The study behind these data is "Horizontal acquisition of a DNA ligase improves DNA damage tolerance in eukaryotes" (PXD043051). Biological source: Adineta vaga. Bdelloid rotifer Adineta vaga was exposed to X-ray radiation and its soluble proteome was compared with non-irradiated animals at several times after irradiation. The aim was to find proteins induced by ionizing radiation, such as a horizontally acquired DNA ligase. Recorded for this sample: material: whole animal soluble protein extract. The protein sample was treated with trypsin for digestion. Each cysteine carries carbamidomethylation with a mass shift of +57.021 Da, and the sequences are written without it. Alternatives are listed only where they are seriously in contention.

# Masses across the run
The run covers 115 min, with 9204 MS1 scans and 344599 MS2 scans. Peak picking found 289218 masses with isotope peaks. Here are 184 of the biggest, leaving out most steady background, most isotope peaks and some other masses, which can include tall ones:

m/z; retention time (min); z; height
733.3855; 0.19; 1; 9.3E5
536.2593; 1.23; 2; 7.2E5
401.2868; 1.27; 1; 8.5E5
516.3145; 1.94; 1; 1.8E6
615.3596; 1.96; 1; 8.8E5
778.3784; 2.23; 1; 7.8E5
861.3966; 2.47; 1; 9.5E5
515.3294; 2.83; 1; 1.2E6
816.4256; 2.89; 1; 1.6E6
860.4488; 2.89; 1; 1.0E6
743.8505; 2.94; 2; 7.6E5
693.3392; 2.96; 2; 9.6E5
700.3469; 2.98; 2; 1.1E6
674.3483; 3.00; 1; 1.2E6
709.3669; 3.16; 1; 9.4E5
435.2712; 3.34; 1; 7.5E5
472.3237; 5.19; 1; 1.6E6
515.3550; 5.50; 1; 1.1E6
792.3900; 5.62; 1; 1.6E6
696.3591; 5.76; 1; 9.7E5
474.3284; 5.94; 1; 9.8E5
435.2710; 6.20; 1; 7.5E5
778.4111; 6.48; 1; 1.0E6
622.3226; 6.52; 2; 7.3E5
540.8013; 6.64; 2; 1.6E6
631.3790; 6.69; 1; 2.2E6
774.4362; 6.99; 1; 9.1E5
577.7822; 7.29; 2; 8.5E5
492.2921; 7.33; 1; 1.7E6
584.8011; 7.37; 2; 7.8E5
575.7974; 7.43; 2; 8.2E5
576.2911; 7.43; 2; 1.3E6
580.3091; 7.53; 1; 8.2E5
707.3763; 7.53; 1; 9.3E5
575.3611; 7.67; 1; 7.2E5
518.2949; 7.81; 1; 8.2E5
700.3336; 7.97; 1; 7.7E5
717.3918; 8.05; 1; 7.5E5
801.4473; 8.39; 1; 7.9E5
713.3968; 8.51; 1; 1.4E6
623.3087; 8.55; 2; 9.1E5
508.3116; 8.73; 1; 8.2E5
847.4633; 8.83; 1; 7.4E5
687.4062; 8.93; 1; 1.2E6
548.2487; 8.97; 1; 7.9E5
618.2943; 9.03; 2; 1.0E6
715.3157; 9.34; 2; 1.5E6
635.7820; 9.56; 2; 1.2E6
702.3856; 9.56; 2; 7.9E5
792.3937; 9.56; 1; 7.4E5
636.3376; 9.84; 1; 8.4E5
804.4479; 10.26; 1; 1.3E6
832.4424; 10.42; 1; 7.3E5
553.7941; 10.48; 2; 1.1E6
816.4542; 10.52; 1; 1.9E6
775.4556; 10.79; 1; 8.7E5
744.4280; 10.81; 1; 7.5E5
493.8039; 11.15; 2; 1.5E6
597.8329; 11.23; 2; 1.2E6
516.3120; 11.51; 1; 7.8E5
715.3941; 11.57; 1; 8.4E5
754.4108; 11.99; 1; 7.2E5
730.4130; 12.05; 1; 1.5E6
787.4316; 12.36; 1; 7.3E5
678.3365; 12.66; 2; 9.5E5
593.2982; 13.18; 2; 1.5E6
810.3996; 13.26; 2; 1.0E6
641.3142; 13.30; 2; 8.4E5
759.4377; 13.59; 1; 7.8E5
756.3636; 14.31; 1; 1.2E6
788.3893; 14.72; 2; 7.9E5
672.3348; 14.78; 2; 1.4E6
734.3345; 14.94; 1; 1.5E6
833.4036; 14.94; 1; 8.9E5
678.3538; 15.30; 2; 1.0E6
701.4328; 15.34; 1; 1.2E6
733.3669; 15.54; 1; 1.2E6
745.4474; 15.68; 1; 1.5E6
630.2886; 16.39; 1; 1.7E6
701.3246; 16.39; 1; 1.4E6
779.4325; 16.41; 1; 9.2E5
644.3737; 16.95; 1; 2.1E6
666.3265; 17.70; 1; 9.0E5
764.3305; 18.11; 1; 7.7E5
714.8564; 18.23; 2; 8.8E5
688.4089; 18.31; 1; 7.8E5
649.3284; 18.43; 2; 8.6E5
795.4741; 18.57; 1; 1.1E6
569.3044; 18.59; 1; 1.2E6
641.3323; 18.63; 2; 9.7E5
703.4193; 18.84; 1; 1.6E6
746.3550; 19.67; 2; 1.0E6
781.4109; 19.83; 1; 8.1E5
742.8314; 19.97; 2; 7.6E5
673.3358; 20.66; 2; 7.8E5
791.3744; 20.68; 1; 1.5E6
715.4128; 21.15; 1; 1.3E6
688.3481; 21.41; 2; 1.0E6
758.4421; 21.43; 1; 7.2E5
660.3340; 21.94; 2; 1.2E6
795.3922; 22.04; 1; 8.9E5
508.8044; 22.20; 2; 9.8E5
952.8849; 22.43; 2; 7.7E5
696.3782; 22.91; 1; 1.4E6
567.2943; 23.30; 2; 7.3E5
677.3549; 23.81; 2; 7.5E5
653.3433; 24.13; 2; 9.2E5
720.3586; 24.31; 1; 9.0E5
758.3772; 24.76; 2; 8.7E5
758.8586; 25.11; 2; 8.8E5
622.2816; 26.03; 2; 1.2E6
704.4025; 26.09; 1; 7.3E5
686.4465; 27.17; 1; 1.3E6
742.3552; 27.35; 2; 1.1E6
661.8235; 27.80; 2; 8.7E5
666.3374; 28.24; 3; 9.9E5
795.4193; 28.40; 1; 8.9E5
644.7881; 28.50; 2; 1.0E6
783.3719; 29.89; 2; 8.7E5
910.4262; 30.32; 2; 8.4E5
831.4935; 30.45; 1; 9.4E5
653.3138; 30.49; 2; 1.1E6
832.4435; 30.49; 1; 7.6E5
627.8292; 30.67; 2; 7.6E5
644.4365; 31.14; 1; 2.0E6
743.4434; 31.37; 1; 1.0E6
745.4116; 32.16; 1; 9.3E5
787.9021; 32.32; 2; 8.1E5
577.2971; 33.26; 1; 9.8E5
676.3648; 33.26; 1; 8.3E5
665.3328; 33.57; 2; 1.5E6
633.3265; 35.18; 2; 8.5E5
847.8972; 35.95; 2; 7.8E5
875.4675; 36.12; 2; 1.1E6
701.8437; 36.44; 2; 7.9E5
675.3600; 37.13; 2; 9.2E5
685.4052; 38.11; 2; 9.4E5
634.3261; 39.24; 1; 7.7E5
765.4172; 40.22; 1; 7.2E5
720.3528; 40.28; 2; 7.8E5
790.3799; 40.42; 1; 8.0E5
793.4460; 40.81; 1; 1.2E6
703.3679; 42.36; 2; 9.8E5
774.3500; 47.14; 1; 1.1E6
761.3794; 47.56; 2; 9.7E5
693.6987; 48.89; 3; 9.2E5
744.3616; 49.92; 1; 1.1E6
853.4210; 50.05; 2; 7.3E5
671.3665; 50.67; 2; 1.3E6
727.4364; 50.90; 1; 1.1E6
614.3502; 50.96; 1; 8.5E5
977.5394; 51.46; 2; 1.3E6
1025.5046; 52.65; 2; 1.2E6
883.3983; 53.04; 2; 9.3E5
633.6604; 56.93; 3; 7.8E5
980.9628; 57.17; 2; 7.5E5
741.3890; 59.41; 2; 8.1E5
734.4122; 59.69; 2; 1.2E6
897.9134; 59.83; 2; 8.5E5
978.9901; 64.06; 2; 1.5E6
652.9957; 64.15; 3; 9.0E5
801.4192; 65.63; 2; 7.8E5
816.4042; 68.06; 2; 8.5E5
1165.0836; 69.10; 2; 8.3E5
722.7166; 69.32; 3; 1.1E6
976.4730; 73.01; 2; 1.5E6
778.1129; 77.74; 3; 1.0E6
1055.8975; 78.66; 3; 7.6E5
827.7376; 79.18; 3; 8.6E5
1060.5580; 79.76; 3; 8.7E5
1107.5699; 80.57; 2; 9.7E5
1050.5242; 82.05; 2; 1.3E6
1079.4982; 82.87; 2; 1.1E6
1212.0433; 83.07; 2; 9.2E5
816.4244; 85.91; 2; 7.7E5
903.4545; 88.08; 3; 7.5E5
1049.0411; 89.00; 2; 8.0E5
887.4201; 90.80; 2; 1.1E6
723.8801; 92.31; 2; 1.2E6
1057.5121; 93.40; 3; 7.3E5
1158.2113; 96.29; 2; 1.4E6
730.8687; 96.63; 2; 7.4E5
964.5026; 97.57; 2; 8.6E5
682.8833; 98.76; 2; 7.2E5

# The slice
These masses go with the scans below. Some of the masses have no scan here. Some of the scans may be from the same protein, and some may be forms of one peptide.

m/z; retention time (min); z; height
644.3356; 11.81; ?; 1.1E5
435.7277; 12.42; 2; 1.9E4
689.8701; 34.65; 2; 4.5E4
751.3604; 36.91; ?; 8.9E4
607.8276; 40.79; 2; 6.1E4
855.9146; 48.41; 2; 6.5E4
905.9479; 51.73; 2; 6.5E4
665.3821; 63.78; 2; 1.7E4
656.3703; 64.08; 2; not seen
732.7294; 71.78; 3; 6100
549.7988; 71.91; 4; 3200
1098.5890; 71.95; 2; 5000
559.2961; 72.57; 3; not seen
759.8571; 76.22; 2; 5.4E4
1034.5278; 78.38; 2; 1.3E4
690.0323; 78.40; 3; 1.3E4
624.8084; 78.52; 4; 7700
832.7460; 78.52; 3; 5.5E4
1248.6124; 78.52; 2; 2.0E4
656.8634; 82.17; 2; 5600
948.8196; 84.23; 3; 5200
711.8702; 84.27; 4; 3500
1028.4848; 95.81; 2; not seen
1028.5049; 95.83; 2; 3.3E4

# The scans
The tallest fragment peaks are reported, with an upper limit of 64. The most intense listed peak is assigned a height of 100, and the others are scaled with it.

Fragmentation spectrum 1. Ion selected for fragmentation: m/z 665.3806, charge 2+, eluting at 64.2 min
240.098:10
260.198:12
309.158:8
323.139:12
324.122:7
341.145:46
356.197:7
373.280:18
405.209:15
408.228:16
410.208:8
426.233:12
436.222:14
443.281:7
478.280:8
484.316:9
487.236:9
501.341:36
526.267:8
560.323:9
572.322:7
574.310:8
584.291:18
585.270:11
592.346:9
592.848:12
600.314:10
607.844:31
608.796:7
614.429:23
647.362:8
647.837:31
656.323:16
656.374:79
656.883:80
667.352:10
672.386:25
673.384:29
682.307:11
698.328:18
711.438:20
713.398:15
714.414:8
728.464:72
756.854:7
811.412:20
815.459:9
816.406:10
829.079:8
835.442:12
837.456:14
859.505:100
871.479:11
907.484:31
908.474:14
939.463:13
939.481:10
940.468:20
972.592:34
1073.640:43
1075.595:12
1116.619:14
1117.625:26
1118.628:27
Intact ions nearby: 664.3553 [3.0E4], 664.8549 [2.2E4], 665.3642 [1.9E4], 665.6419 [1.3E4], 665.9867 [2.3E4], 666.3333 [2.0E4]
Best hit: QQTLMNIQLLK (99%)
What each peak is: 859.51 y(7)+, 656.37 precursor-H2O++, 728.46 y(6)+, 341.15 b(3)-NH3+, 1073.64 y(9)+, 501.34 y(4)+, 972.59 y(8)+, 614.43 y(5)+, 711.44 y(6)-NH3+, 940.47 b(8)-NH3+, 811.41 b(7)-H2O+, 584.29 b(5)-H2O+, 698.33 b(6)-H2O+, 373.28 y(3)+, 939.46 b(8)-H2O+, 592.85 y(10)-NH3++, 260.20 y(2)+, 585.27 b(5)-NH3+, 240.10 b(2)-NH3+, 484.32 y(4)-NH3+, 592.35 y(10)-H2O++, 487.24 internal MNIQ, 478.28 y(8)-NH3++

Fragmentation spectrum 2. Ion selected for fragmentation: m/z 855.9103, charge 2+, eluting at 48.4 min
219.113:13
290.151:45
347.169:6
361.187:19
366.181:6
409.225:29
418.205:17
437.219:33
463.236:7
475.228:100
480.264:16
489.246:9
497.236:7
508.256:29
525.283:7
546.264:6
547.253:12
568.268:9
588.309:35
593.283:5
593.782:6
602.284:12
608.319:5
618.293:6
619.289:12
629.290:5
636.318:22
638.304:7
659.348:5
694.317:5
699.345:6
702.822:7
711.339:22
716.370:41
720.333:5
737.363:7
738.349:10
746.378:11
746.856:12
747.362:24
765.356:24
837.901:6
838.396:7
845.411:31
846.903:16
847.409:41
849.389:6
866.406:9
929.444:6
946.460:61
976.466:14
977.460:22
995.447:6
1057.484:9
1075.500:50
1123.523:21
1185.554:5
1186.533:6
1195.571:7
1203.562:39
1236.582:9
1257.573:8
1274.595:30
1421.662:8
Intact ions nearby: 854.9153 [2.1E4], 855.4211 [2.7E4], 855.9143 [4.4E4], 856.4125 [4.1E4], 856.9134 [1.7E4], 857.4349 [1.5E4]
Best hit: FAAFAQETEQIGNER (99%)
What each peak is: 475.23 y(4)+, 946.46 y(8)+, 1075.50 y(9)+, 290.15 b(3)+, 716.37 y(6)+, 1203.56 y(10)+, 588.31 y(5)+, 437.22 b(4)+, 845.41 y(7)+, 1274.60 y(11)+, 409.23 a(4)+, 508.26 b(5)+, 765.36 b(7)+, 711.34 y(12)++, 636.32 b(6)+, 361.19 internal AAFA, 418.21 y(3)+, 846.90 precursor-H2O++, 480.26 a(5)+, 219.11 b(2)+, 746.86 y(13)++, 602.28 y(10)++, 619.29 b(6)-NH3+, 738.35 y(13)-NH3++, 1057.48 y(9)-H2O+, 1236.58 b(11)+, 866.41 b(8)+, 1257.57 y(11)-NH3+, 1421.66 y(12)+, 737.36 a(7)+, 702.82 y(12)-NH3++, 929.44 y(8)-NH3+, 995.45 b(9)+, 593.78 y(10)-H2O++ isotope, 1186.53 y(10)-NH3+, 699.35 y(6)-NH3+, 347.17 internal FAQ, 629.29 y(11)-NH3++, 593.28 y(10)-H2O++, 608.32 a(6)+, 1185.55 y(10)-H2O+

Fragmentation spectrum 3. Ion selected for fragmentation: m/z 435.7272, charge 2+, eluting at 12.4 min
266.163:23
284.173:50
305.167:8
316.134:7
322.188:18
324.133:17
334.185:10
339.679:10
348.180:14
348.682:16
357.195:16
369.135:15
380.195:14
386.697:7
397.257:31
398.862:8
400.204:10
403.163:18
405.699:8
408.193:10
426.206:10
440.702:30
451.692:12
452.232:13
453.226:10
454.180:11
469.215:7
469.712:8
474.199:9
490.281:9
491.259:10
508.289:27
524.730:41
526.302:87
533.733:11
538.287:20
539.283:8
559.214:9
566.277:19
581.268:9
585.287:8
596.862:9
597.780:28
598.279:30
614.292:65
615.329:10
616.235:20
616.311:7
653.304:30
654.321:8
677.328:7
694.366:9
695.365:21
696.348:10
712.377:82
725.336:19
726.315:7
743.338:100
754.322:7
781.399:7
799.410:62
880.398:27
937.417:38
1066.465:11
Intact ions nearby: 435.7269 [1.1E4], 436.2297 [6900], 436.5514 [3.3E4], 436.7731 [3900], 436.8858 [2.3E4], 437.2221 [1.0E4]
Best hit: ASWELHK (90%)
What each peak is: 526.30 y(4)+, 712.38 y(5)+, 799.41 y(6)+, 284.17 y(2)+, 397.26 y(3)+, 508.29 y(4)-H2O+, 266.16 y(2)-H2O+, 566.28 internal WELH, 403.16 internal SWE, 348.18 y(5)-NH3++, 380.20 internal ELH, 400.20 y(6)++, 694.37 y(5)-H2O+, 474.20 b(4)+, 781.40 y(6)-H2O+
Looks chimeric with: LKEGHEYEFR [z=3] - 322.19 y(2)+, 614.29 y(4)+, 743.34 y(5)+, 880.40 y(6)+, 937.42 y(7)+, 1066.47 y(8)+

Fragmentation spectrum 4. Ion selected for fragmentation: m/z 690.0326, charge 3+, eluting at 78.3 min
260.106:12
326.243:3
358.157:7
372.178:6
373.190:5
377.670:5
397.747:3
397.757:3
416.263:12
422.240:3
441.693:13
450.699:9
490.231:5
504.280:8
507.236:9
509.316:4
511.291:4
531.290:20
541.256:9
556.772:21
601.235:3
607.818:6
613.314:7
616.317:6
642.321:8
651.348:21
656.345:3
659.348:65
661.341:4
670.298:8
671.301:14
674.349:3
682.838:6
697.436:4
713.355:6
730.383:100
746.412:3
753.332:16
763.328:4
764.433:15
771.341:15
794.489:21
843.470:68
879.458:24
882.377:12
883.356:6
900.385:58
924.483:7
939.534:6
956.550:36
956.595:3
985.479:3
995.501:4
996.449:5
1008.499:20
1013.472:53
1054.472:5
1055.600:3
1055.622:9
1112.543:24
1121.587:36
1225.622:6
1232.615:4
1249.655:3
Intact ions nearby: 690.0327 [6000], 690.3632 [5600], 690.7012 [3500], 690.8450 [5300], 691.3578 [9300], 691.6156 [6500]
Best hit: HQQFETELVLLAQDIQR (99%)
What each peak is: 730.38 y(6)+, 843.47 y(7)+, 659.35 y(5)+, 900.39 b(7)+, 1013.47 b(8)+, 956.55 y(8)+, 1112.54 b(9)+, 556.77 b(9)++, 531.29 y(4)+, 753.33 b(6)-H2O+, 771.34 b(6)+, 764.43 y(13)++, 441.69 b(7)-H2O++, 416.26 y(3)+, 882.38 b(7)-H2O+, 1055.62 y(9)+, 507.24 b(8)++, 541.26 b(4)+, 450.70 b(7)++, 670.30 b(5)+, 642.32 y(5)-NH3+, 613.31 b(10)++, 713.36 y(6)-NH3+, 883.36 b(7)-NH3+, 939.53 y(8)-NH3+, 1225.62 b(10)+, 996.45 b(8)-NH3+, 661.34 b(11)-NH3++, 326.24 internal LVL, 985.48 a(8)+, 422.24 y(7)++
Looks chimeric with: MQIEDIFTVER [z=2] - 260.11 b(2)+, 373.19 b(3)+, 504.28 y(4)+, 651.35 y(5)+, 879.46 y(7)+, 1008.50 y(8)+, 1121.59 y(9)+

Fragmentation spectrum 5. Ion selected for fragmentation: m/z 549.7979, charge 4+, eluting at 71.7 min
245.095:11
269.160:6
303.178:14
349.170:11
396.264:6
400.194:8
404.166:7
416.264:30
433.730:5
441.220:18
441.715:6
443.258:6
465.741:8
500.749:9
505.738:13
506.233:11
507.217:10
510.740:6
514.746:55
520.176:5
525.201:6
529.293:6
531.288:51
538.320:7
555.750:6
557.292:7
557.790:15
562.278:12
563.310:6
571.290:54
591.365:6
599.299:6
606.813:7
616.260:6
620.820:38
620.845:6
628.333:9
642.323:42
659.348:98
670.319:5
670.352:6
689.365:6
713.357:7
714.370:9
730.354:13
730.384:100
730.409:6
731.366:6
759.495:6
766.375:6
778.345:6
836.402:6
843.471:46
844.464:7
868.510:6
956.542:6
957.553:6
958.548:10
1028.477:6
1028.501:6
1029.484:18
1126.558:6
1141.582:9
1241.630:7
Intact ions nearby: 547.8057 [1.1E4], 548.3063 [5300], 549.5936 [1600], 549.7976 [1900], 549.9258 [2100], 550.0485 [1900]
Against scan 4, this peptide measures about 128.09 Da heavier. Shared peaks include scan 4's y(3)+, y(4)+, y(5)+, y(6)+, y(7)+ and y(8)+. Moved by the same mass, divided by the ion's charge: scan 4's b(7)+ to 1028.48 (b(8)+ here), b(7)++ to 514.75 (b(8)++ here), b(8)+ to 1141.58 (b(9)+ here), b(8)++ to 571.29 (b(9)++ here), b(9)++ to 620.82 (b(10)++ here).
Best hit: KHQQFETELVLLAQDIQR (99%)
What each peak is: 730.38 y(6)+, 659.35 y(5)+, 514.75 b(8)++, 571.29 b(9)++, 531.29 y(4)+, 843.47 y(7)+, 642.32 y(5)-NH3+, 620.82 b(10)++, 416.26 y(3)+, 441.22 b(7)-H2O++, 303.18 y(2)+, 505.74 b(8)-H2O++, 562.28 b(9)-H2O++, 506.23 b(8)-NH3++, 1141.58 b(9)+, 713.36 y(6)-NH3+, 957.55 y(8)+ isotope, 1028.48 b(8)+, 441.72 b(7)-NH3++, 956.54 y(8)+

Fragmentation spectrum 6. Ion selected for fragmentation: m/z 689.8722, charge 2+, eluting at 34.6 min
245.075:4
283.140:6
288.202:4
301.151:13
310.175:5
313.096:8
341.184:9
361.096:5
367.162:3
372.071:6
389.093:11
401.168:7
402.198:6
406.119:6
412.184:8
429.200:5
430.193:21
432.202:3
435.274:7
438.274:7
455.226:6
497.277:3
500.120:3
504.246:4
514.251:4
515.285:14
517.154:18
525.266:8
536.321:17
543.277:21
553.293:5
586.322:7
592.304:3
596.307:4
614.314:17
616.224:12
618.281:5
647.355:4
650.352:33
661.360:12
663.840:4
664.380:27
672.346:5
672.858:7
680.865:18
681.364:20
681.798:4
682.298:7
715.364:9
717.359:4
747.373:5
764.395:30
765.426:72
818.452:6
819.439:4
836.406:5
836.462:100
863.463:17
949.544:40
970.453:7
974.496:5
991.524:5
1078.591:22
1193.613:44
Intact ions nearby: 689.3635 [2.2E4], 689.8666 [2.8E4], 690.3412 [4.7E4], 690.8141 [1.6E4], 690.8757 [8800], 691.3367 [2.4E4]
Best hit: GKDELATQTFIR (99%)
What each peak is: 836.46 y(7)+, 765.43 y(6)+, 1193.61 y(10)+, 949.54 y(8)+, 664.38 y(5)+, 1078.59 y(9)+, 543.28 b(5)+, 430.19 b(4)+, 681.36 precursor-NH3++, 680.87 precursor-H2O++, 536.32 y(4)+, 614.31 b(6)+, 515.29 a(5)+, 301.15 b(3)+, 661.36 y(11)++, 715.36 b(7)+, 525.27 b(5)-H2O+, 412.18 b(4)-H2O+, 435.27 y(3)+, 586.32 a(6)+, 283.14 b(3)-H2O+, 402.20 a(4)+, 818.45 y(7)-H2O+, 429.20 internal DELA, 596.31 b(6)-H2O+, 647.36 y(5)-NH3+, 245.08 internal DE, 288.20 y(2)+, 819.44 y(7)-NH3+

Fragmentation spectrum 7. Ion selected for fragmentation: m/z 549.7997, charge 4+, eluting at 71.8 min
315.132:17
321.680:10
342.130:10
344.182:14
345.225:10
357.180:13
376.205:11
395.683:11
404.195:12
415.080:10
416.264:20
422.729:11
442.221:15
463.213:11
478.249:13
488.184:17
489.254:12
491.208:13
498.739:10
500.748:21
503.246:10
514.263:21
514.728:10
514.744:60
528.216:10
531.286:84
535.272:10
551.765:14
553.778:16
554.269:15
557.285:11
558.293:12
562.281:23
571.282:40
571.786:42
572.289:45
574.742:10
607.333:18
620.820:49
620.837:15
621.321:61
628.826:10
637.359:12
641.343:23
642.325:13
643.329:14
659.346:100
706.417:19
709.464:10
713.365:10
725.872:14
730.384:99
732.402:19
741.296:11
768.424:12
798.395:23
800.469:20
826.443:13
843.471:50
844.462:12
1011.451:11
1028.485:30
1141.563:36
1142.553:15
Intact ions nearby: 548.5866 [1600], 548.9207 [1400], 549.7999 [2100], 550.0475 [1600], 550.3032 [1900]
Same precursor as scan 5 and at about the same time. The peaks in common include scan 5's b(9)+, b(9)++, b(10)++, y(3)+, y(4)+, y(5)+, y(6)+ and y(7)+.
Best hit: KHQQFETELVLLAQDIQR (99%)
What each peak is: 659.35 y(5)+, 730.38 y(6)+, 531.29 y(4)+, 621.32 b(10)++ isotope, 514.74 b(8)++, 843.47 y(7)+, 620.82 b(10)++, 572.29 b(9)++ 2nd isotope, 571.79 b(9)++ isotope, 571.28 b(9)++, 1141.56 b(9)+, 1028.49 b(8)+, 562.28 b(9)-H2O++, 641.34 y(5)-H2O+, 798.40 b(6)+, 514.26 y(4)-NH3+, 416.26 y(3)+, 315.13 internal AQD, 344.18 internal TEL, 357.18 y(6)-NH3++, 642.33 y(5)-NH3+, 826.44 y(7)-NH3+, 404.20 internal QQF, 376.21 b(3)-H2O+, 1011.45 b(8)-NH3+, 713.37 y(6)-NH3+

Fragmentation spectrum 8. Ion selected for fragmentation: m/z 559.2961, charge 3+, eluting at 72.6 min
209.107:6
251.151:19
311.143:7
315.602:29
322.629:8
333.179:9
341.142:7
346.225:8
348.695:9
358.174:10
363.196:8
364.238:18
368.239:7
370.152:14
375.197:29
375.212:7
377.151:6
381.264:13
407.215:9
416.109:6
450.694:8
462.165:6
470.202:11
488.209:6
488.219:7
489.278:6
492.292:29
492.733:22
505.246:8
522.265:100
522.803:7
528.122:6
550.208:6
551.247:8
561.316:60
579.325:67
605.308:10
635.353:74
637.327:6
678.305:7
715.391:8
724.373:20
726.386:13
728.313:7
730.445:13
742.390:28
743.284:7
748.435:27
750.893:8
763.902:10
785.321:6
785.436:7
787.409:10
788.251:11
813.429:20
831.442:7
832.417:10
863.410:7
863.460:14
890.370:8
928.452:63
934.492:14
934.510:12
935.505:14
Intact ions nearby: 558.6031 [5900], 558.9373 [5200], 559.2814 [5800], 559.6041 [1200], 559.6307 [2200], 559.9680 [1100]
Best hit: HLLQSYADLIFNNK (99%)
What each peak is: 522.27 y(4)+, 635.35 y(5)+, 579.33 b(5)+, 928.45 b(8)+, 561.32 b(5)-H2O+, 375.20 y(3)+, 492.29 b(4)+, 742.39 b(6)+, 748.44 y(6)+, 813.43 b(7)+, 724.37 b(6)-H2O+, 251.15 b(2)+, 364.24 b(3)+, 934.49 y(8)+, 863.46 y(7)+, 358.17 y(3)-NH3+, 407.22 b(7)++, 346.23 b(3)-H2O+, 505.25 y(4)-NH3+

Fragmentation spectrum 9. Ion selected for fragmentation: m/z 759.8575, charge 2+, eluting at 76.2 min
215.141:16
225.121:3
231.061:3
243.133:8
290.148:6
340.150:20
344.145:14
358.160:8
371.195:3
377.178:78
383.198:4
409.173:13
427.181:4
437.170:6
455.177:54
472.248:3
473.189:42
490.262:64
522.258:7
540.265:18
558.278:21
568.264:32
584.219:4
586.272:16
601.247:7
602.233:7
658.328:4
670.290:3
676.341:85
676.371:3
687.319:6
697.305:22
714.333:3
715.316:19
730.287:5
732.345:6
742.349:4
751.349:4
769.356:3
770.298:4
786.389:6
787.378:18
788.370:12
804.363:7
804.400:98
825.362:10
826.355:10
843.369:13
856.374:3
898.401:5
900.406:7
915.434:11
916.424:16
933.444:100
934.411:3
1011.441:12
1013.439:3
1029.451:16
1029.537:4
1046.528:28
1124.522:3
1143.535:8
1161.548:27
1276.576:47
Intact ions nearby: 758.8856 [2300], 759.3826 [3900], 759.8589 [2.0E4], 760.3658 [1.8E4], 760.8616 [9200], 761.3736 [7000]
Best hit: EIDDLEQWISDR (99%)
What each peak is: 933.44 y(7)+, 804.40 y(6)+, 676.34 y(5)+, 377.18 y(3)+, 490.26 y(4)+, 455.18 b(4)-H2O+, 1276.58 y(10)+, 473.19 b(4)+, 568.26 b(5)-H2O+, 1046.53 y(8)+, 1161.55 y(9)+, 697.31 b(6)-H2O+, 558.28 a(5)+, 340.15 b(3)-H2O+, 715.32 b(6)+, 787.38 y(6)-NH3+, 1029.45 b(8)+, 215.14 a(2)+, 916.42 y(7)-NH3+, 586.27 b(5)+, 344.15 internal IDD, 843.37 b(7)+, 1011.44 b(8)-H2O+, 915.43 y(7)-H2O+, 825.36 b(7)-H2O+, 826.36 b(7)-NH3+, 243.13 b(2)+, 1143.54 y(9)-H2O+, 358.16 b(3)+, 290.15 y(2)+, 786.39 y(6)-H2O+, 687.32 a(6)+, 751.35 precursor-NH3++, 658.33 y(5)-H2O+, 371.20 internal LEQ, 225.12 b(2)-H2O+, 1124.52 b(9)-H2O+, 472.25 y(4)-H2O+, 231.06 internal DD

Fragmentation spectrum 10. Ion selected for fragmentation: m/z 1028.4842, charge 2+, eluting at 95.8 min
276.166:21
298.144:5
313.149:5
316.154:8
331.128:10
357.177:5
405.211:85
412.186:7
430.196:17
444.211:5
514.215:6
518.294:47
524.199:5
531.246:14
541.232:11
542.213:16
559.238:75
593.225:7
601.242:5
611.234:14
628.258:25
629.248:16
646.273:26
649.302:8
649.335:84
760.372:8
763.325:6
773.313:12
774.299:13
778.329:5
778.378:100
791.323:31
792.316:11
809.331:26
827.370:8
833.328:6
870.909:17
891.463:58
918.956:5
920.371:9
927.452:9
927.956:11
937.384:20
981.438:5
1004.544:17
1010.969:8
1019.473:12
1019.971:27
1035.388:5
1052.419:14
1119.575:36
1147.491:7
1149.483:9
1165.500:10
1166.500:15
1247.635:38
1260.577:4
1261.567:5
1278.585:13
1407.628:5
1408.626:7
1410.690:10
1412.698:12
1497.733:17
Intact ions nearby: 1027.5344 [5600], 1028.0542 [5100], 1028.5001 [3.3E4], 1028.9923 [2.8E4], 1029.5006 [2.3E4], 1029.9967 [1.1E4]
Best hit: DSLNESYQDLLEMIETR (99%)
What each peak is: 778.38 y(6)+, 405.21 y(3)+, 649.34 y(5)+, 559.24 b(5)+, 891.46 y(7)+, 518.29 y(4)+, 1247.64 y(10)+, 1119.58 y(9)+, 791.32 b(7)-H2O+, 1019.97 precursor-NH3++, 646.27 b(6)+, 809.33 b(7)+, 628.26 b(6)-H2O+, 276.17 y(2)+, 937.38 b(8)+, 1004.54 y(8)+, 870.91 y(14)++, 1497.73 y(12)+, 430.20 b(4)+, 629.25 b(6)-NH3+, 542.21 b(5)-NH3+, 1166.50 b(10)+ isotope, 531.25 a(5)+, 1052.42 b(9)+, 1278.59 b(11)+, 1019.47 precursor-H2O++, 792.32 b(7)-NH3+, 541.23 b(5)-H2O+, 927.96 y(15)++ isotope, 1165.50 b(10)+, 1410.69 y(11)+, 331.13 internal NES, 920.37 b(8)-NH3+, 927.45 y(15)++, 760.37 y(6)-H2O+, 316.15 b(3)+, 1408.63 b(12)+ isotope, 412.19 b(4)-H2O+, 1147.49 b(10)-H2O+, 444.21 internal SLNE, 1035.39 b(9)-NH3+, 298.14 b(3)-H2O+, 357.18 internal LNE, 1261.57 b(11)-NH3+, 1407.63 b(12)+, 1260.58 b(11)-H2O+

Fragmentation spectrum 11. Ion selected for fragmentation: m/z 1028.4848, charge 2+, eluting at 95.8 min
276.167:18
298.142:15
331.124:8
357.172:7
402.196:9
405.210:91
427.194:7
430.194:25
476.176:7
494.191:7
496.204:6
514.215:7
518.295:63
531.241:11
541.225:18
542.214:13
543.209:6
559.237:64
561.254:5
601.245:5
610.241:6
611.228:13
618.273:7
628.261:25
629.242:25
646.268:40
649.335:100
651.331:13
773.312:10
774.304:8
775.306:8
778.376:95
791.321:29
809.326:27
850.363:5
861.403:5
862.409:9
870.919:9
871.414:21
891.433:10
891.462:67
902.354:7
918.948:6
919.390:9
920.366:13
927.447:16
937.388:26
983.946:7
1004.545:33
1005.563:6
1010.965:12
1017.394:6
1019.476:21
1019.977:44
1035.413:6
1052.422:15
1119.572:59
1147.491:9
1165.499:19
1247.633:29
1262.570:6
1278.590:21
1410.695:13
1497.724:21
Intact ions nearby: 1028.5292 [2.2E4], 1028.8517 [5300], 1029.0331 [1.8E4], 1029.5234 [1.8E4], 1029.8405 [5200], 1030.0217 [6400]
Same precursor as scan 10 and at about the same time. The peaks in common include scan 10's y(6)+, y(7)+, y(8)+, y(9)+, y(10)+, y(11)+, y(12)+ and y(15)++.
Best hit: DSLNESYQDLLEMIETR (99%)
What each peak is: 649.34 y(5)+, 778.38 y(6)+, 405.21 y(3)+, 891.46 y(7)+, 559.24 b(5)+, 518.30 y(4)+, 1119.57 y(9)+, 1019.98 precursor-NH3++, 646.27 b(6)+, 1004.55 y(8)+, 791.32 b(7)-H2O+, 1247.63 y(10)+, 809.33 b(7)+, 937.39 b(8)+, 629.24 b(6)-NH3+, 430.19 b(4)+, 628.26 b(6)-H2O+, 1019.48 precursor-H2O++, 1278.59 b(11)+, 1497.72 y(12)+, 1165.50 b(10)+, 541.23 b(5)-H2O+, 276.17 y(2)+, 927.45 y(15)++, 1052.42 b(9)+, 298.14 b(3)-H2O+, 920.37 b(8)-NH3+, 542.21 b(5)-NH3+, 1410.70 y(11)+, 531.24 a(5)+, 402.20 a(4)+, 1147.49 b(10)-H2O+, 331.12 internal NES, 618.27 a(6)+, 494.19 internal NESY

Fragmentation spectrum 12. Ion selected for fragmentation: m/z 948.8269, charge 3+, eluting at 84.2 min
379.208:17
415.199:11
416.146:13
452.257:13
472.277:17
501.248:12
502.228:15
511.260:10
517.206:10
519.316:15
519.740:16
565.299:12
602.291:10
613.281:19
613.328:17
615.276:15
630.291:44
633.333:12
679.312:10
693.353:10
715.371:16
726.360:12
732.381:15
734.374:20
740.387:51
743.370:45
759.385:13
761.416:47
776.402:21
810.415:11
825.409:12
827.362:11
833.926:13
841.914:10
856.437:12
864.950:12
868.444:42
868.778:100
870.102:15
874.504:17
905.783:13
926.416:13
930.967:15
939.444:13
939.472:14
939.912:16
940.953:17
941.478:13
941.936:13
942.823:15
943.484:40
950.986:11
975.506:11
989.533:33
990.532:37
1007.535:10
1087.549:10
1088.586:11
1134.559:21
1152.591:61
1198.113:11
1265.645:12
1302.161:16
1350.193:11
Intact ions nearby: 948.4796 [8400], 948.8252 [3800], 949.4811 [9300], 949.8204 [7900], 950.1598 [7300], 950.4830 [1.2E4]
Best hit: LQHANDMIDILIANGHIDSAEIAELK (90%)
What each peak is: 868.78 y(24)+++ isotope, 868.44 y(24)+++, 734.37 y(14)++, 613.33 y(11)++, 379.21 b(3)+, 519.74 b(9)++, 1302.16 y(24)++, 942.82 precursor-H2O+++, 633.33 y(12)-NH3++, 1265.65 y(12)-NH3+, 1198.11 y(22)++, 975.51 y(9)+, 1088.59 y(10)+, 810.42 b(15)++, 679.31 b(6)+

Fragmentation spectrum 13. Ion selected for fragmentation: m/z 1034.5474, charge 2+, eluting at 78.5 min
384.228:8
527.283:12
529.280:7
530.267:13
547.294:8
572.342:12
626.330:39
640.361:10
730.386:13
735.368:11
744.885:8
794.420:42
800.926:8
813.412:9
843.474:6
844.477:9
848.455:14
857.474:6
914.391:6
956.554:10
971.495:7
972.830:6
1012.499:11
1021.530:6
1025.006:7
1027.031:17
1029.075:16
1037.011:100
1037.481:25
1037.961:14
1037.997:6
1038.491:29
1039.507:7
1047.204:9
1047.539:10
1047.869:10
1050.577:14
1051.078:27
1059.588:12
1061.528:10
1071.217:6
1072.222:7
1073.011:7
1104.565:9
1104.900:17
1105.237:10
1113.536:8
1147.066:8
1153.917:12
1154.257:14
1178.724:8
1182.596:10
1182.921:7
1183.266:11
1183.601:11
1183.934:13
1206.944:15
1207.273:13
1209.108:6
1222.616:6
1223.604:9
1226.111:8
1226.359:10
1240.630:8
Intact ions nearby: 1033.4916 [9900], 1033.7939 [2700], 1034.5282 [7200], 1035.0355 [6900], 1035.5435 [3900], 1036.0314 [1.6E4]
The same neutral mass as scan 4, at another charge and at about the same time. The peaks in common include that scan's y(6)+, y(7)+ and y(8)+.
Best hit: HQQFETELVLLAQDIQR (60%)
What each peak is: 730.39 y(6)+, 640.36 y(11)-H2O++, 956.55 y(8)+, 843.47 y(7)+

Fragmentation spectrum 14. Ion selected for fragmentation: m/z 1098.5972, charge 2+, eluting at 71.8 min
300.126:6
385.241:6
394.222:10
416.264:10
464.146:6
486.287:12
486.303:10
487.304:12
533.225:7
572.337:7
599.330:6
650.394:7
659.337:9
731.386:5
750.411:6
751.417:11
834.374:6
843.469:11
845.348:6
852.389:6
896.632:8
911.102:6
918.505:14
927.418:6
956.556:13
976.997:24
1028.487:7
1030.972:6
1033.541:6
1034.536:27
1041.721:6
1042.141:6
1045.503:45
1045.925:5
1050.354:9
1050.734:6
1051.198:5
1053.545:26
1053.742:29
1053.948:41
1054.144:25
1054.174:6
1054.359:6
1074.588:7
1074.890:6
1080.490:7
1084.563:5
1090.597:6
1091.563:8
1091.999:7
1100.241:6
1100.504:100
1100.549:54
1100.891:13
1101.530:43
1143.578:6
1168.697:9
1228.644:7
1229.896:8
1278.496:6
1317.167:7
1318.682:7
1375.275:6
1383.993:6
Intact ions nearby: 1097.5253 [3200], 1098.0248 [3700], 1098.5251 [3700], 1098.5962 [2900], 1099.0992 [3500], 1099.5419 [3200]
The same neutral mass as scan 7, at another charge and at about the same time. Shared peaks include scan 7's b(8)+, y(3)+, y(5)+ and y(7)+.
Best hit: KHQQFETELVLLAQDIQR (90%)
What each peak is: 1034.54 y(17)++, 956.56 y(8)+, 843.47 y(7)+, 416.26 y(3)+, 394.22 b(3)+, 1168.70 y(10)+, 659.34 y(5)+, 1028.49 b(8)+

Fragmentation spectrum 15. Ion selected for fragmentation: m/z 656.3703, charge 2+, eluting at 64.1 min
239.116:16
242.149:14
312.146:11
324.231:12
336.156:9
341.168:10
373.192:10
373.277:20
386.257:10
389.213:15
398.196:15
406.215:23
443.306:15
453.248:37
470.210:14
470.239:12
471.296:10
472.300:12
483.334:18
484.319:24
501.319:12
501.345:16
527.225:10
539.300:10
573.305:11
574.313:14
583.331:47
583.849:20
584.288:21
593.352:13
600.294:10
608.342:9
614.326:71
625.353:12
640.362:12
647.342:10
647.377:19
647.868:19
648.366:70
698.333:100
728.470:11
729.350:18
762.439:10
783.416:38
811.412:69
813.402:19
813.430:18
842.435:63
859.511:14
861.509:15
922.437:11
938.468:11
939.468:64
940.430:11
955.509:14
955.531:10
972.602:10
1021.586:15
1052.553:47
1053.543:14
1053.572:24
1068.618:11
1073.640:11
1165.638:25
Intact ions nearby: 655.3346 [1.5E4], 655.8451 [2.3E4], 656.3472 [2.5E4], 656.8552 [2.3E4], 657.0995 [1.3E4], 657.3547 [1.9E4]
Best hit: QQT(-18.01)LMNIQLLK (40%)
What each peak is: 698.33 b(6)+, 811.41 b(7)+, 939.47 b(8)+, 583.33 y(10)-H2O++, 1052.55 b(9)+, 783.42 a(7)+, 453.25 b(4)+, 1165.64 b(10)+, 484.32 y(4)-NH3+, 584.29 b(5)+, 373.28 y(3)+, 647.87 precursor-NH3++, 647.38 precursor-H2O++, 483.33 y(4)-H2O+, 239.12 b(2)-H2O+, 501.35 y(4)+, 859.51 y(7)+, 242.15 internal IQ, 922.44 b(8)-NH3+, 728.47 y(6)+, 972.60 y(8)+

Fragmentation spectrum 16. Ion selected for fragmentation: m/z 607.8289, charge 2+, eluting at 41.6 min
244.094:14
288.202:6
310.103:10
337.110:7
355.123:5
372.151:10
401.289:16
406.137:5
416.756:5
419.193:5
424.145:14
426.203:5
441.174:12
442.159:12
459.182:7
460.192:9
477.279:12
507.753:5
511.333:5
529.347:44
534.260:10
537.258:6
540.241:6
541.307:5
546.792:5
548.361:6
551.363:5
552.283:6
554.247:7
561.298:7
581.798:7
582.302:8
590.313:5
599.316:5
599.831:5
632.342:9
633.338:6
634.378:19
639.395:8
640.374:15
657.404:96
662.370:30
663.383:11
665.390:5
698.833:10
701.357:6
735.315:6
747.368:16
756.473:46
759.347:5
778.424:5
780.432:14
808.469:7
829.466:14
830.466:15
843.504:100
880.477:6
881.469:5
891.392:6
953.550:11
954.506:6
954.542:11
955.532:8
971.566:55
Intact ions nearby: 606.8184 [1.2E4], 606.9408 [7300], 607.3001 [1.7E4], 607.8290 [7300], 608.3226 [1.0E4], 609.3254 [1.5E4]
Best hit: DQQSVQQLLR (99%)
What each peak is: 843.50 y(7)+, 657.40 y(5)+, 971.57 y(8)+, 756.47 y(6)+, 529.35 y(4)+, 401.29 y(3)+, 640.37 y(5)-NH3+, 244.09 b(2)+, 442.16 b(4)-NH3+, 441.17 b(4)-H2O+, 477.28 y(8)-H2O++, 954.54 y(8)-NH3+, 953.55 y(8)-H2O+, 372.15 b(3)+, 459.18 b(4)+, 288.20 y(2)+, 540.24 b(5)-H2O+, 355.12 b(3)-NH3+, 599.32 precursor-NH3++, 541.31 y(9)-H2O++, 511.33 y(4)-H2O+

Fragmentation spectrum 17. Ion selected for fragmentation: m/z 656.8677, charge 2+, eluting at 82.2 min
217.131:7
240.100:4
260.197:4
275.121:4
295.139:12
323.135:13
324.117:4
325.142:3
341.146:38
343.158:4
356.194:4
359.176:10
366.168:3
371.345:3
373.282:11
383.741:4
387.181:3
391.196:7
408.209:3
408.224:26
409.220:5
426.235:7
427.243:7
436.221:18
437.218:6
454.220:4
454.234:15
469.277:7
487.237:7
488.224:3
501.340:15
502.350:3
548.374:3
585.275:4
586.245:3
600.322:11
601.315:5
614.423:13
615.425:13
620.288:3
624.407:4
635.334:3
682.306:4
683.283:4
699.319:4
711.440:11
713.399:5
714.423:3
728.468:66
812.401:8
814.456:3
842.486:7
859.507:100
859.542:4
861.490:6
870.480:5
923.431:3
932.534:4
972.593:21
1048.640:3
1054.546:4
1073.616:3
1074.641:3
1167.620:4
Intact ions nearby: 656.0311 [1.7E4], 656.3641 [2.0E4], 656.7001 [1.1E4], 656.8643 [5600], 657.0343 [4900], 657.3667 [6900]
Against scan 1, this peptide measures about 17.03 Da lighter. The peaks in common include that scan's y(2)+, y(3)+, y(4)+, y(5)+, y(6)+, y(7)+ and y(8)+.
Best hit: (-17.03)-QQTLMNIQLLK (99%)
What each peak is: 859.51 y(7)+, 728.47 y(6)+, 341.15 b(3)+, 972.59 y(8)+, 436.22 b(4)-H2O+, 454.23 b(4)+, 501.34 y(4)+, 323.14 b(3)-H2O+, 614.42 y(5)+, 373.28 y(3)+, 711.44 y(6)-NH3+, 359.18 internal LMN, 812.40 b(7)+, 469.28 internal NIQL, 842.49 y(7)-NH3+, 487.24 internal MNIQ, 426.24 a(4)+, 356.19 internal NIQ, 585.28 b(5)+, 260.20 y(2)+, 240.10 b(2)+, 324.12 b(3)-NH3+, 699.32 b(6)+, 923.43 b(8)-NH3+

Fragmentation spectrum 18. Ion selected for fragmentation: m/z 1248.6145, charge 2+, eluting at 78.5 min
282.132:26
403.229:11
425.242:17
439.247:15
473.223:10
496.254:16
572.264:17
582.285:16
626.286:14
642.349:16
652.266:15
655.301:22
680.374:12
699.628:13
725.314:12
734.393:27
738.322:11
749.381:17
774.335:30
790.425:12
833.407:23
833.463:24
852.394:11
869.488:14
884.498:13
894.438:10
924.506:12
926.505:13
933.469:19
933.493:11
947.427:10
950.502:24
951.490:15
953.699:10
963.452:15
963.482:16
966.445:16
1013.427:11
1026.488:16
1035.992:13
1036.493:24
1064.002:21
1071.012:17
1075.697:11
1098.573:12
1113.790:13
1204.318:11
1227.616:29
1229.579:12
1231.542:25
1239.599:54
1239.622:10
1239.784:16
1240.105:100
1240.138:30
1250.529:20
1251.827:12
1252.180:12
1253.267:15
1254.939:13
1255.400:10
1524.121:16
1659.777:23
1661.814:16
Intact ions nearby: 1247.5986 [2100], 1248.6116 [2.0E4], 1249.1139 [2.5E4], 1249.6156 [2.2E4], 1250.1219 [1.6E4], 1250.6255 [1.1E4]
Best hit: ELIAGSHELGQDFEHVSMLLDR (90%)
What each peak is: 1240.11 precursor-NH3++, 1239.60 precursor-H2O++, 734.39 y(6)+, 833.46 y(7)+, 950.50 b(9)+, 1071.01 y(19)++, 1026.49 y(18)-H2O++, 963.45 y(16)++, 403.23 y(3)+

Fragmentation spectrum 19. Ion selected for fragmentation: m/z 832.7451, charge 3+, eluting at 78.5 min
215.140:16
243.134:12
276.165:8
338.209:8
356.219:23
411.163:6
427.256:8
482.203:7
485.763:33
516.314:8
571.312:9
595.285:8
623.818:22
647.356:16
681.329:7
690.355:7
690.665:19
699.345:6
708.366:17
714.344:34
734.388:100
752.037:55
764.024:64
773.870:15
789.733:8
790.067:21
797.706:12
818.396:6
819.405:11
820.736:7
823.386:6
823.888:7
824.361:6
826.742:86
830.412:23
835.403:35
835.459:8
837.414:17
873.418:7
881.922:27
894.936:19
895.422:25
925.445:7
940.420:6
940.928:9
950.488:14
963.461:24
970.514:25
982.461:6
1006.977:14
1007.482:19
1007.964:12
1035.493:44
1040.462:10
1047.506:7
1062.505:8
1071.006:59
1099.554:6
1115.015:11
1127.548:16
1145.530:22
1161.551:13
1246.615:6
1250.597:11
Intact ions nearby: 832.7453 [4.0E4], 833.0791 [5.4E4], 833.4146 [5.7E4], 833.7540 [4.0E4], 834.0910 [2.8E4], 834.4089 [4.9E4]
The same neutral mass as scan 18, in a different charge state and at about the same time. Shared peaks include scan 18's b(9)+, y(6)+, y(16)++ and y(19)++.
Best hit: ELIAGSHELGQDFEHVSMLLDR (99%)
What each peak is: 734.39 y(6)+, 826.74 precursor-H2O+++, 1071.01 y(19)++, 752.04 y(20)+++, 1035.49 y(18)++, 714.34 y(19)+++, 485.76 y(8)++, 881.92 b(16)++, 970.51 y(8)+, 963.46 y(16)++, 356.22 b(3)+, 830.41 y(14)++, 623.82 y(10)++, 790.07 y(21)+++ isotope, 1007.48 y(17)++ isotope, 894.94 y(15)++, 708.37 b(7)+, 837.41 b(8)+, 1127.55 y(20)++, 647.36 y(5)+, 215.14 a(2)+, 773.87 y(13)++, 1006.98 y(17)++, 950.49 b(9)+, 1161.55 b(21)++, 243.13 b(2)+, 819.41 b(8)-H2O+, 1250.60 b(12)+, 571.31 b(6)+, 427.26 b(4)+, 516.31 y(4)+, 338.21 b(3)-H2O+, 789.73 y(21)+++, 1062.51 y(19)-NH3++, 823.89 b(15)-NH3++, 925.45 b(17)++, 873.42 b(16)-NH3++, 690.36 b(7)-H2O+, 681.33 y(11)++, 1047.51 b(19)++, 823.39 b(15)-H2O++, 982.46 b(18)-NH3++, 1099.55 y(9)+, 411.16 internal GSHE, 699.35 b(13)++, 1246.62 y(10)+

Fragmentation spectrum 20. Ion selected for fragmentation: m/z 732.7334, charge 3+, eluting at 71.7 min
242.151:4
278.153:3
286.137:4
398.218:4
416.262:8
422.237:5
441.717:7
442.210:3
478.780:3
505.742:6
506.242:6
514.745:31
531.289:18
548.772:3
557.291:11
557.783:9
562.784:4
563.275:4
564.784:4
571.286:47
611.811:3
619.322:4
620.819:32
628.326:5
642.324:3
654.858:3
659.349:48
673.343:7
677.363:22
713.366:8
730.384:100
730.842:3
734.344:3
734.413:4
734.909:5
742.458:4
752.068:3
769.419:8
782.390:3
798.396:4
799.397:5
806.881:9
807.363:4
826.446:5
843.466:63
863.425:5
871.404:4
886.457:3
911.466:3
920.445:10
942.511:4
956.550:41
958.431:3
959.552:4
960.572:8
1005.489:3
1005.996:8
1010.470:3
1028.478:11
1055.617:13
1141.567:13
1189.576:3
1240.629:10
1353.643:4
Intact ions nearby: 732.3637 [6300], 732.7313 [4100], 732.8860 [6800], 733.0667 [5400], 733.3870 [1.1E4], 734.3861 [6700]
Same neutral mass as scan 14, at another charge and at about the same time. Recurring here: that scan's b(8)+, y(3)+, y(5)+, y(7)+ and y(8)+.
Best hit: KHQQFETELVLLAQDIQR (99%)
What each peak is: 730.38 y(6)+, 843.47 y(7)+, 659.35 y(5)+, 571.29 b(9)++, 956.55 y(8)+, 620.82 b(10)++, 514.75 b(8)++, 677.36 b(11)++, 531.29 y(4)+, 1055.62 y(9)+, 1141.57 b(9)+, 1028.48 b(8)+, 1240.63 b(10)+, 769.42 b(13)++, 713.37 y(6)-NH3+, 416.26 y(3)+, 506.24 b(8)-H2O++ isotope, 505.74 b(8)-H2O++, 422.24 y(7)++, 826.45 y(7)-NH3+, 242.15 internal IQ, 798.40 b(6)+, 642.32 y(5)-NH3+, 611.81 b(10)-H2O++, 478.78 y(8)++, 1010.47 b(8)-H2O+

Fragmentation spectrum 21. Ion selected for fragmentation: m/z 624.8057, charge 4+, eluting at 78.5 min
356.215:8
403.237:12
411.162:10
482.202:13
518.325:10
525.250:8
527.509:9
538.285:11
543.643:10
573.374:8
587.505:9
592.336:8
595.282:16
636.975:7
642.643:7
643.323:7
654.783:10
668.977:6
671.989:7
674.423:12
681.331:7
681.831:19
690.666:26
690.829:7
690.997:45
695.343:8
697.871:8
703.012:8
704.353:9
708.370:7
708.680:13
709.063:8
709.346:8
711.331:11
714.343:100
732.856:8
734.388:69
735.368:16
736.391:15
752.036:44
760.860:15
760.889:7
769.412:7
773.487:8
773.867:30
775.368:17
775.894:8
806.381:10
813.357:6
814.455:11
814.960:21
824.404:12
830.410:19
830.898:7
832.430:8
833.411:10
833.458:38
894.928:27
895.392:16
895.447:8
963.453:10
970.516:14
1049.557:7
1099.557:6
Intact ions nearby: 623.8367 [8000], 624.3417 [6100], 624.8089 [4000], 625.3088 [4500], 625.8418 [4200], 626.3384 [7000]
The same neutral mass as scan 19, in a different charge state and at about the same time. Shared peaks include that scan's y(9)+, y(11)++, y(13)++, y(14)++, y(15)++, y(16)++, y(19)+++ and y(20)+++.
Best hit: ELIAGSHELGQDFEHVSMLLDR (90%)
What each peak is: 714.34 y(19)+++, 734.39 y(6)+, 691.00 y(18)+++ isotope, 752.04 y(20)+++, 833.46 y(7)+, 773.87 y(13)++, 894.93 y(15)++, 690.67 y(18)+++, 830.41 y(14)++, 970.52 y(8)+, 403.24 y(3)+, 411.16 internal GSHE, 963.45 y(16)++, 356.22 b(3)+, 642.64 y(16)+++, 708.37 b(7)+, 681.33 y(11)++, 690.83 b(13)-NH3++, 1099.56 y(9)+

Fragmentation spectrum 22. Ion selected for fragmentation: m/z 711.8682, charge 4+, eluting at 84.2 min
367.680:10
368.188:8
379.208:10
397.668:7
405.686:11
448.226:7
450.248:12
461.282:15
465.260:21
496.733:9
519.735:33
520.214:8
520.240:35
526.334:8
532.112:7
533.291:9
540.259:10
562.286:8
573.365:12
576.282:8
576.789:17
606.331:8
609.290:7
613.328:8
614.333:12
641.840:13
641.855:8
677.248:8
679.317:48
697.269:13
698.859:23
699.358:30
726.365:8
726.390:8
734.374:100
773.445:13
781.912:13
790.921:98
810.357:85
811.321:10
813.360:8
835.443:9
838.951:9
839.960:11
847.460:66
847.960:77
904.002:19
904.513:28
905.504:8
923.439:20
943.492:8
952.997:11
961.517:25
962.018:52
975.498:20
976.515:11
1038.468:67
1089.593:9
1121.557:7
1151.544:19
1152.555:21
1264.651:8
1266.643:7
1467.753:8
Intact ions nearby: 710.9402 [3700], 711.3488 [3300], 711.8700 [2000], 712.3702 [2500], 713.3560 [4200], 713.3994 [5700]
The same neutral mass as scan 12, at another charge and at about the same time. The peaks in common include that scan's b(3)+, b(6)+, b(9)++, y(9)+, y(11)++ and y(14)++.
Best hit: LQHANDMIDILIANGHIDSAEIAELK (99%)
What each peak is: 734.37 y(14)++, 790.92 y(15)++, 810.36 b(7)+, 847.96 y(16)++ isotope, 1038.47 b(9)+, 847.46 y(16)++, 962.02 y(18)++ isotope, 679.32 b(6)+, 520.24 b(9)++ isotope, 519.74 b(9)++, 699.36 y(13)++ isotope, 961.52 y(18)++, 698.86 y(13)++, 1152.56 b(10)+ isotope, 975.50 y(9)+, 923.44 b(8)+, 904.00 y(17)++, 1151.54 b(10)+, 641.84 y(12)++, 781.91 b(14)++, 773.45 y(7)+, 450.25 b(4)+, 573.37 y(5)+, 953.00 y(18)-NH3++, 405.69 b(7)++, 379.21 b(3)+, 838.95 y(16)-NH3++, 613.33 y(11)++, 1467.75 y(14)+, 1264.65 b(11)+, 576.28 b(10)++

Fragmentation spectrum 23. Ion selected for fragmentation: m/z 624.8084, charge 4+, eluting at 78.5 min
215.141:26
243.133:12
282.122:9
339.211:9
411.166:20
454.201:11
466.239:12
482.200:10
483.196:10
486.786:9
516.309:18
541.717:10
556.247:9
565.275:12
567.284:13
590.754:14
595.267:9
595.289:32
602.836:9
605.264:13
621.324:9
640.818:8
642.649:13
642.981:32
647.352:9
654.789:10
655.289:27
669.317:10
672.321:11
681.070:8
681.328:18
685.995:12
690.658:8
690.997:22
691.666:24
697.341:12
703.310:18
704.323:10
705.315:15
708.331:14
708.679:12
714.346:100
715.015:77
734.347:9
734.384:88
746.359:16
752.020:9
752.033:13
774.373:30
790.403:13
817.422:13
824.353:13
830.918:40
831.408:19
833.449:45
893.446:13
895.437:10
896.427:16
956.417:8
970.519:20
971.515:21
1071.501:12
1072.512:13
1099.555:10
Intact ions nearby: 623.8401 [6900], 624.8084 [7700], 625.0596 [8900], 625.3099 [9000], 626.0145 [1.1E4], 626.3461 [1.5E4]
Same neutral mass as scan 19, at another charge and at about the same time. Shared peaks include scan 19's y(4)+, y(5)+, y(6)+, y(8)+, y(9)+, y(11)++, y(19)+++ and y(20)+++.
Best hit: ELIAGSHELGQDFEHVSMLLDR (99%)
What each peak is: 714.35 y(19)+++, 734.38 y(6)+, 833.45 y(7)+, 215.14 a(2)+, 971.52 y(8)+ isotope, 970.52 y(8)+, 516.31 y(4)+, 681.33 y(11)++, 752.03 y(20)+++, 642.65 y(16)+++, 243.13 b(2)+, 672.32 y(11)-H2O++, 1099.56 y(9)+, 647.35 y(5)+, 690.66 y(18)+++

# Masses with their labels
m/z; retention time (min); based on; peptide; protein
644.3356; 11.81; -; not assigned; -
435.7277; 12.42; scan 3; ASWELHK; Spectrin beta chain (A0A814U5V8)
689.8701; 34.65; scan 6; GKDELATQTFIR; Spectrin beta chain (A0A814U5V8)
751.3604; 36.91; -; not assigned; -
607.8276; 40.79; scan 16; DQQSVQQLLR; Spectrin beta chain (A0A814U5V8)
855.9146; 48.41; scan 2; FAAFAQETEQIGNER; Spectrin beta chain (A0A814U5V8)
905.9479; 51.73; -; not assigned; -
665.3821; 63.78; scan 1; QQTLMNIQLLK; Spectrin beta chain (A0A814U5V8)
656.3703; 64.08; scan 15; QQT(-18.01)LMNIQLLK (only a guess); Spectrin beta chain (A0A814U5V8), if the peptide is right
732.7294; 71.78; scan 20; KHQQFETELVLLAQDIQR; Spectrin beta chain (A0A814U5V8)
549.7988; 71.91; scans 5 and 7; KHQQFETELVLLAQDIQR; Spectrin beta chain (A0A814U5V8)
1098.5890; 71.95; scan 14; KHQQFETELVLLAQDIQR; Spectrin beta chain (A0A814U5V8)
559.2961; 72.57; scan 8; HLLQSYADLIFNNK; Spectrin beta chain (A0A814U5V8)
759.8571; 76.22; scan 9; EIDDLEQWISDR; Spectrin beta chain (A0A814U5V8)
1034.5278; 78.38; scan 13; HQQFETELVLLAQDIQR (uncertain); Spectrin beta chain (A0A814U5V8), if the peptide is right
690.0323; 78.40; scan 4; HQQFETELVLLAQDIQR; Spectrin beta chain (A0A814U5V8)
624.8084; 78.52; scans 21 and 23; ELIAGSHELGQDFEHVSMLLDR; Spectrin beta chain (A0A814U5V8)
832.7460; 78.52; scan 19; ELIAGSHELGQDFEHVSMLLDR; Spectrin beta chain (A0A814U5V8)
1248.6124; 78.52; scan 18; ELIAGSHELGQDFEHVSMLLDR; Spectrin beta chain (A0A814U5V8)
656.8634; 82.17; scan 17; (-17.03)-QQTLMNIQLLK; Spectrin beta chain (A0A814U5V8)
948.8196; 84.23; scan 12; LQHANDMIDILIANGHIDSAEIAELK; Spectrin beta chain (A0A814U5V8)
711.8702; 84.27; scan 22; LQHANDMIDILIANGHIDSAEIAELK; Spectrin beta chain (A0A814U5V8)
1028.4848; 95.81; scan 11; DSLNESYQDLLEMIETR; Spectrin beta chain (A0A814U5V8)
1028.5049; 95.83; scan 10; DSLNESYQDLLEMIETR; Spectrin beta chain (A0A814U5V8)

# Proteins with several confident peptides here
- Scans 1, 2, 3, 4, 5, 6, 7, 8, 9, 10, 11, 12, 14, 16, 17, 18, 19, 20, 21, 22 and 23: 12 peptides of Spectrin beta chain (EDS130_LOCUS23648, A0A814U5V8, Adineta ricciae). These scans cover residues 1563-1587, 1684-1695, 1779-1870, 1876-1882 and 1908-1935 of its 2428 residues. Scans 13 and 15 may belong here too.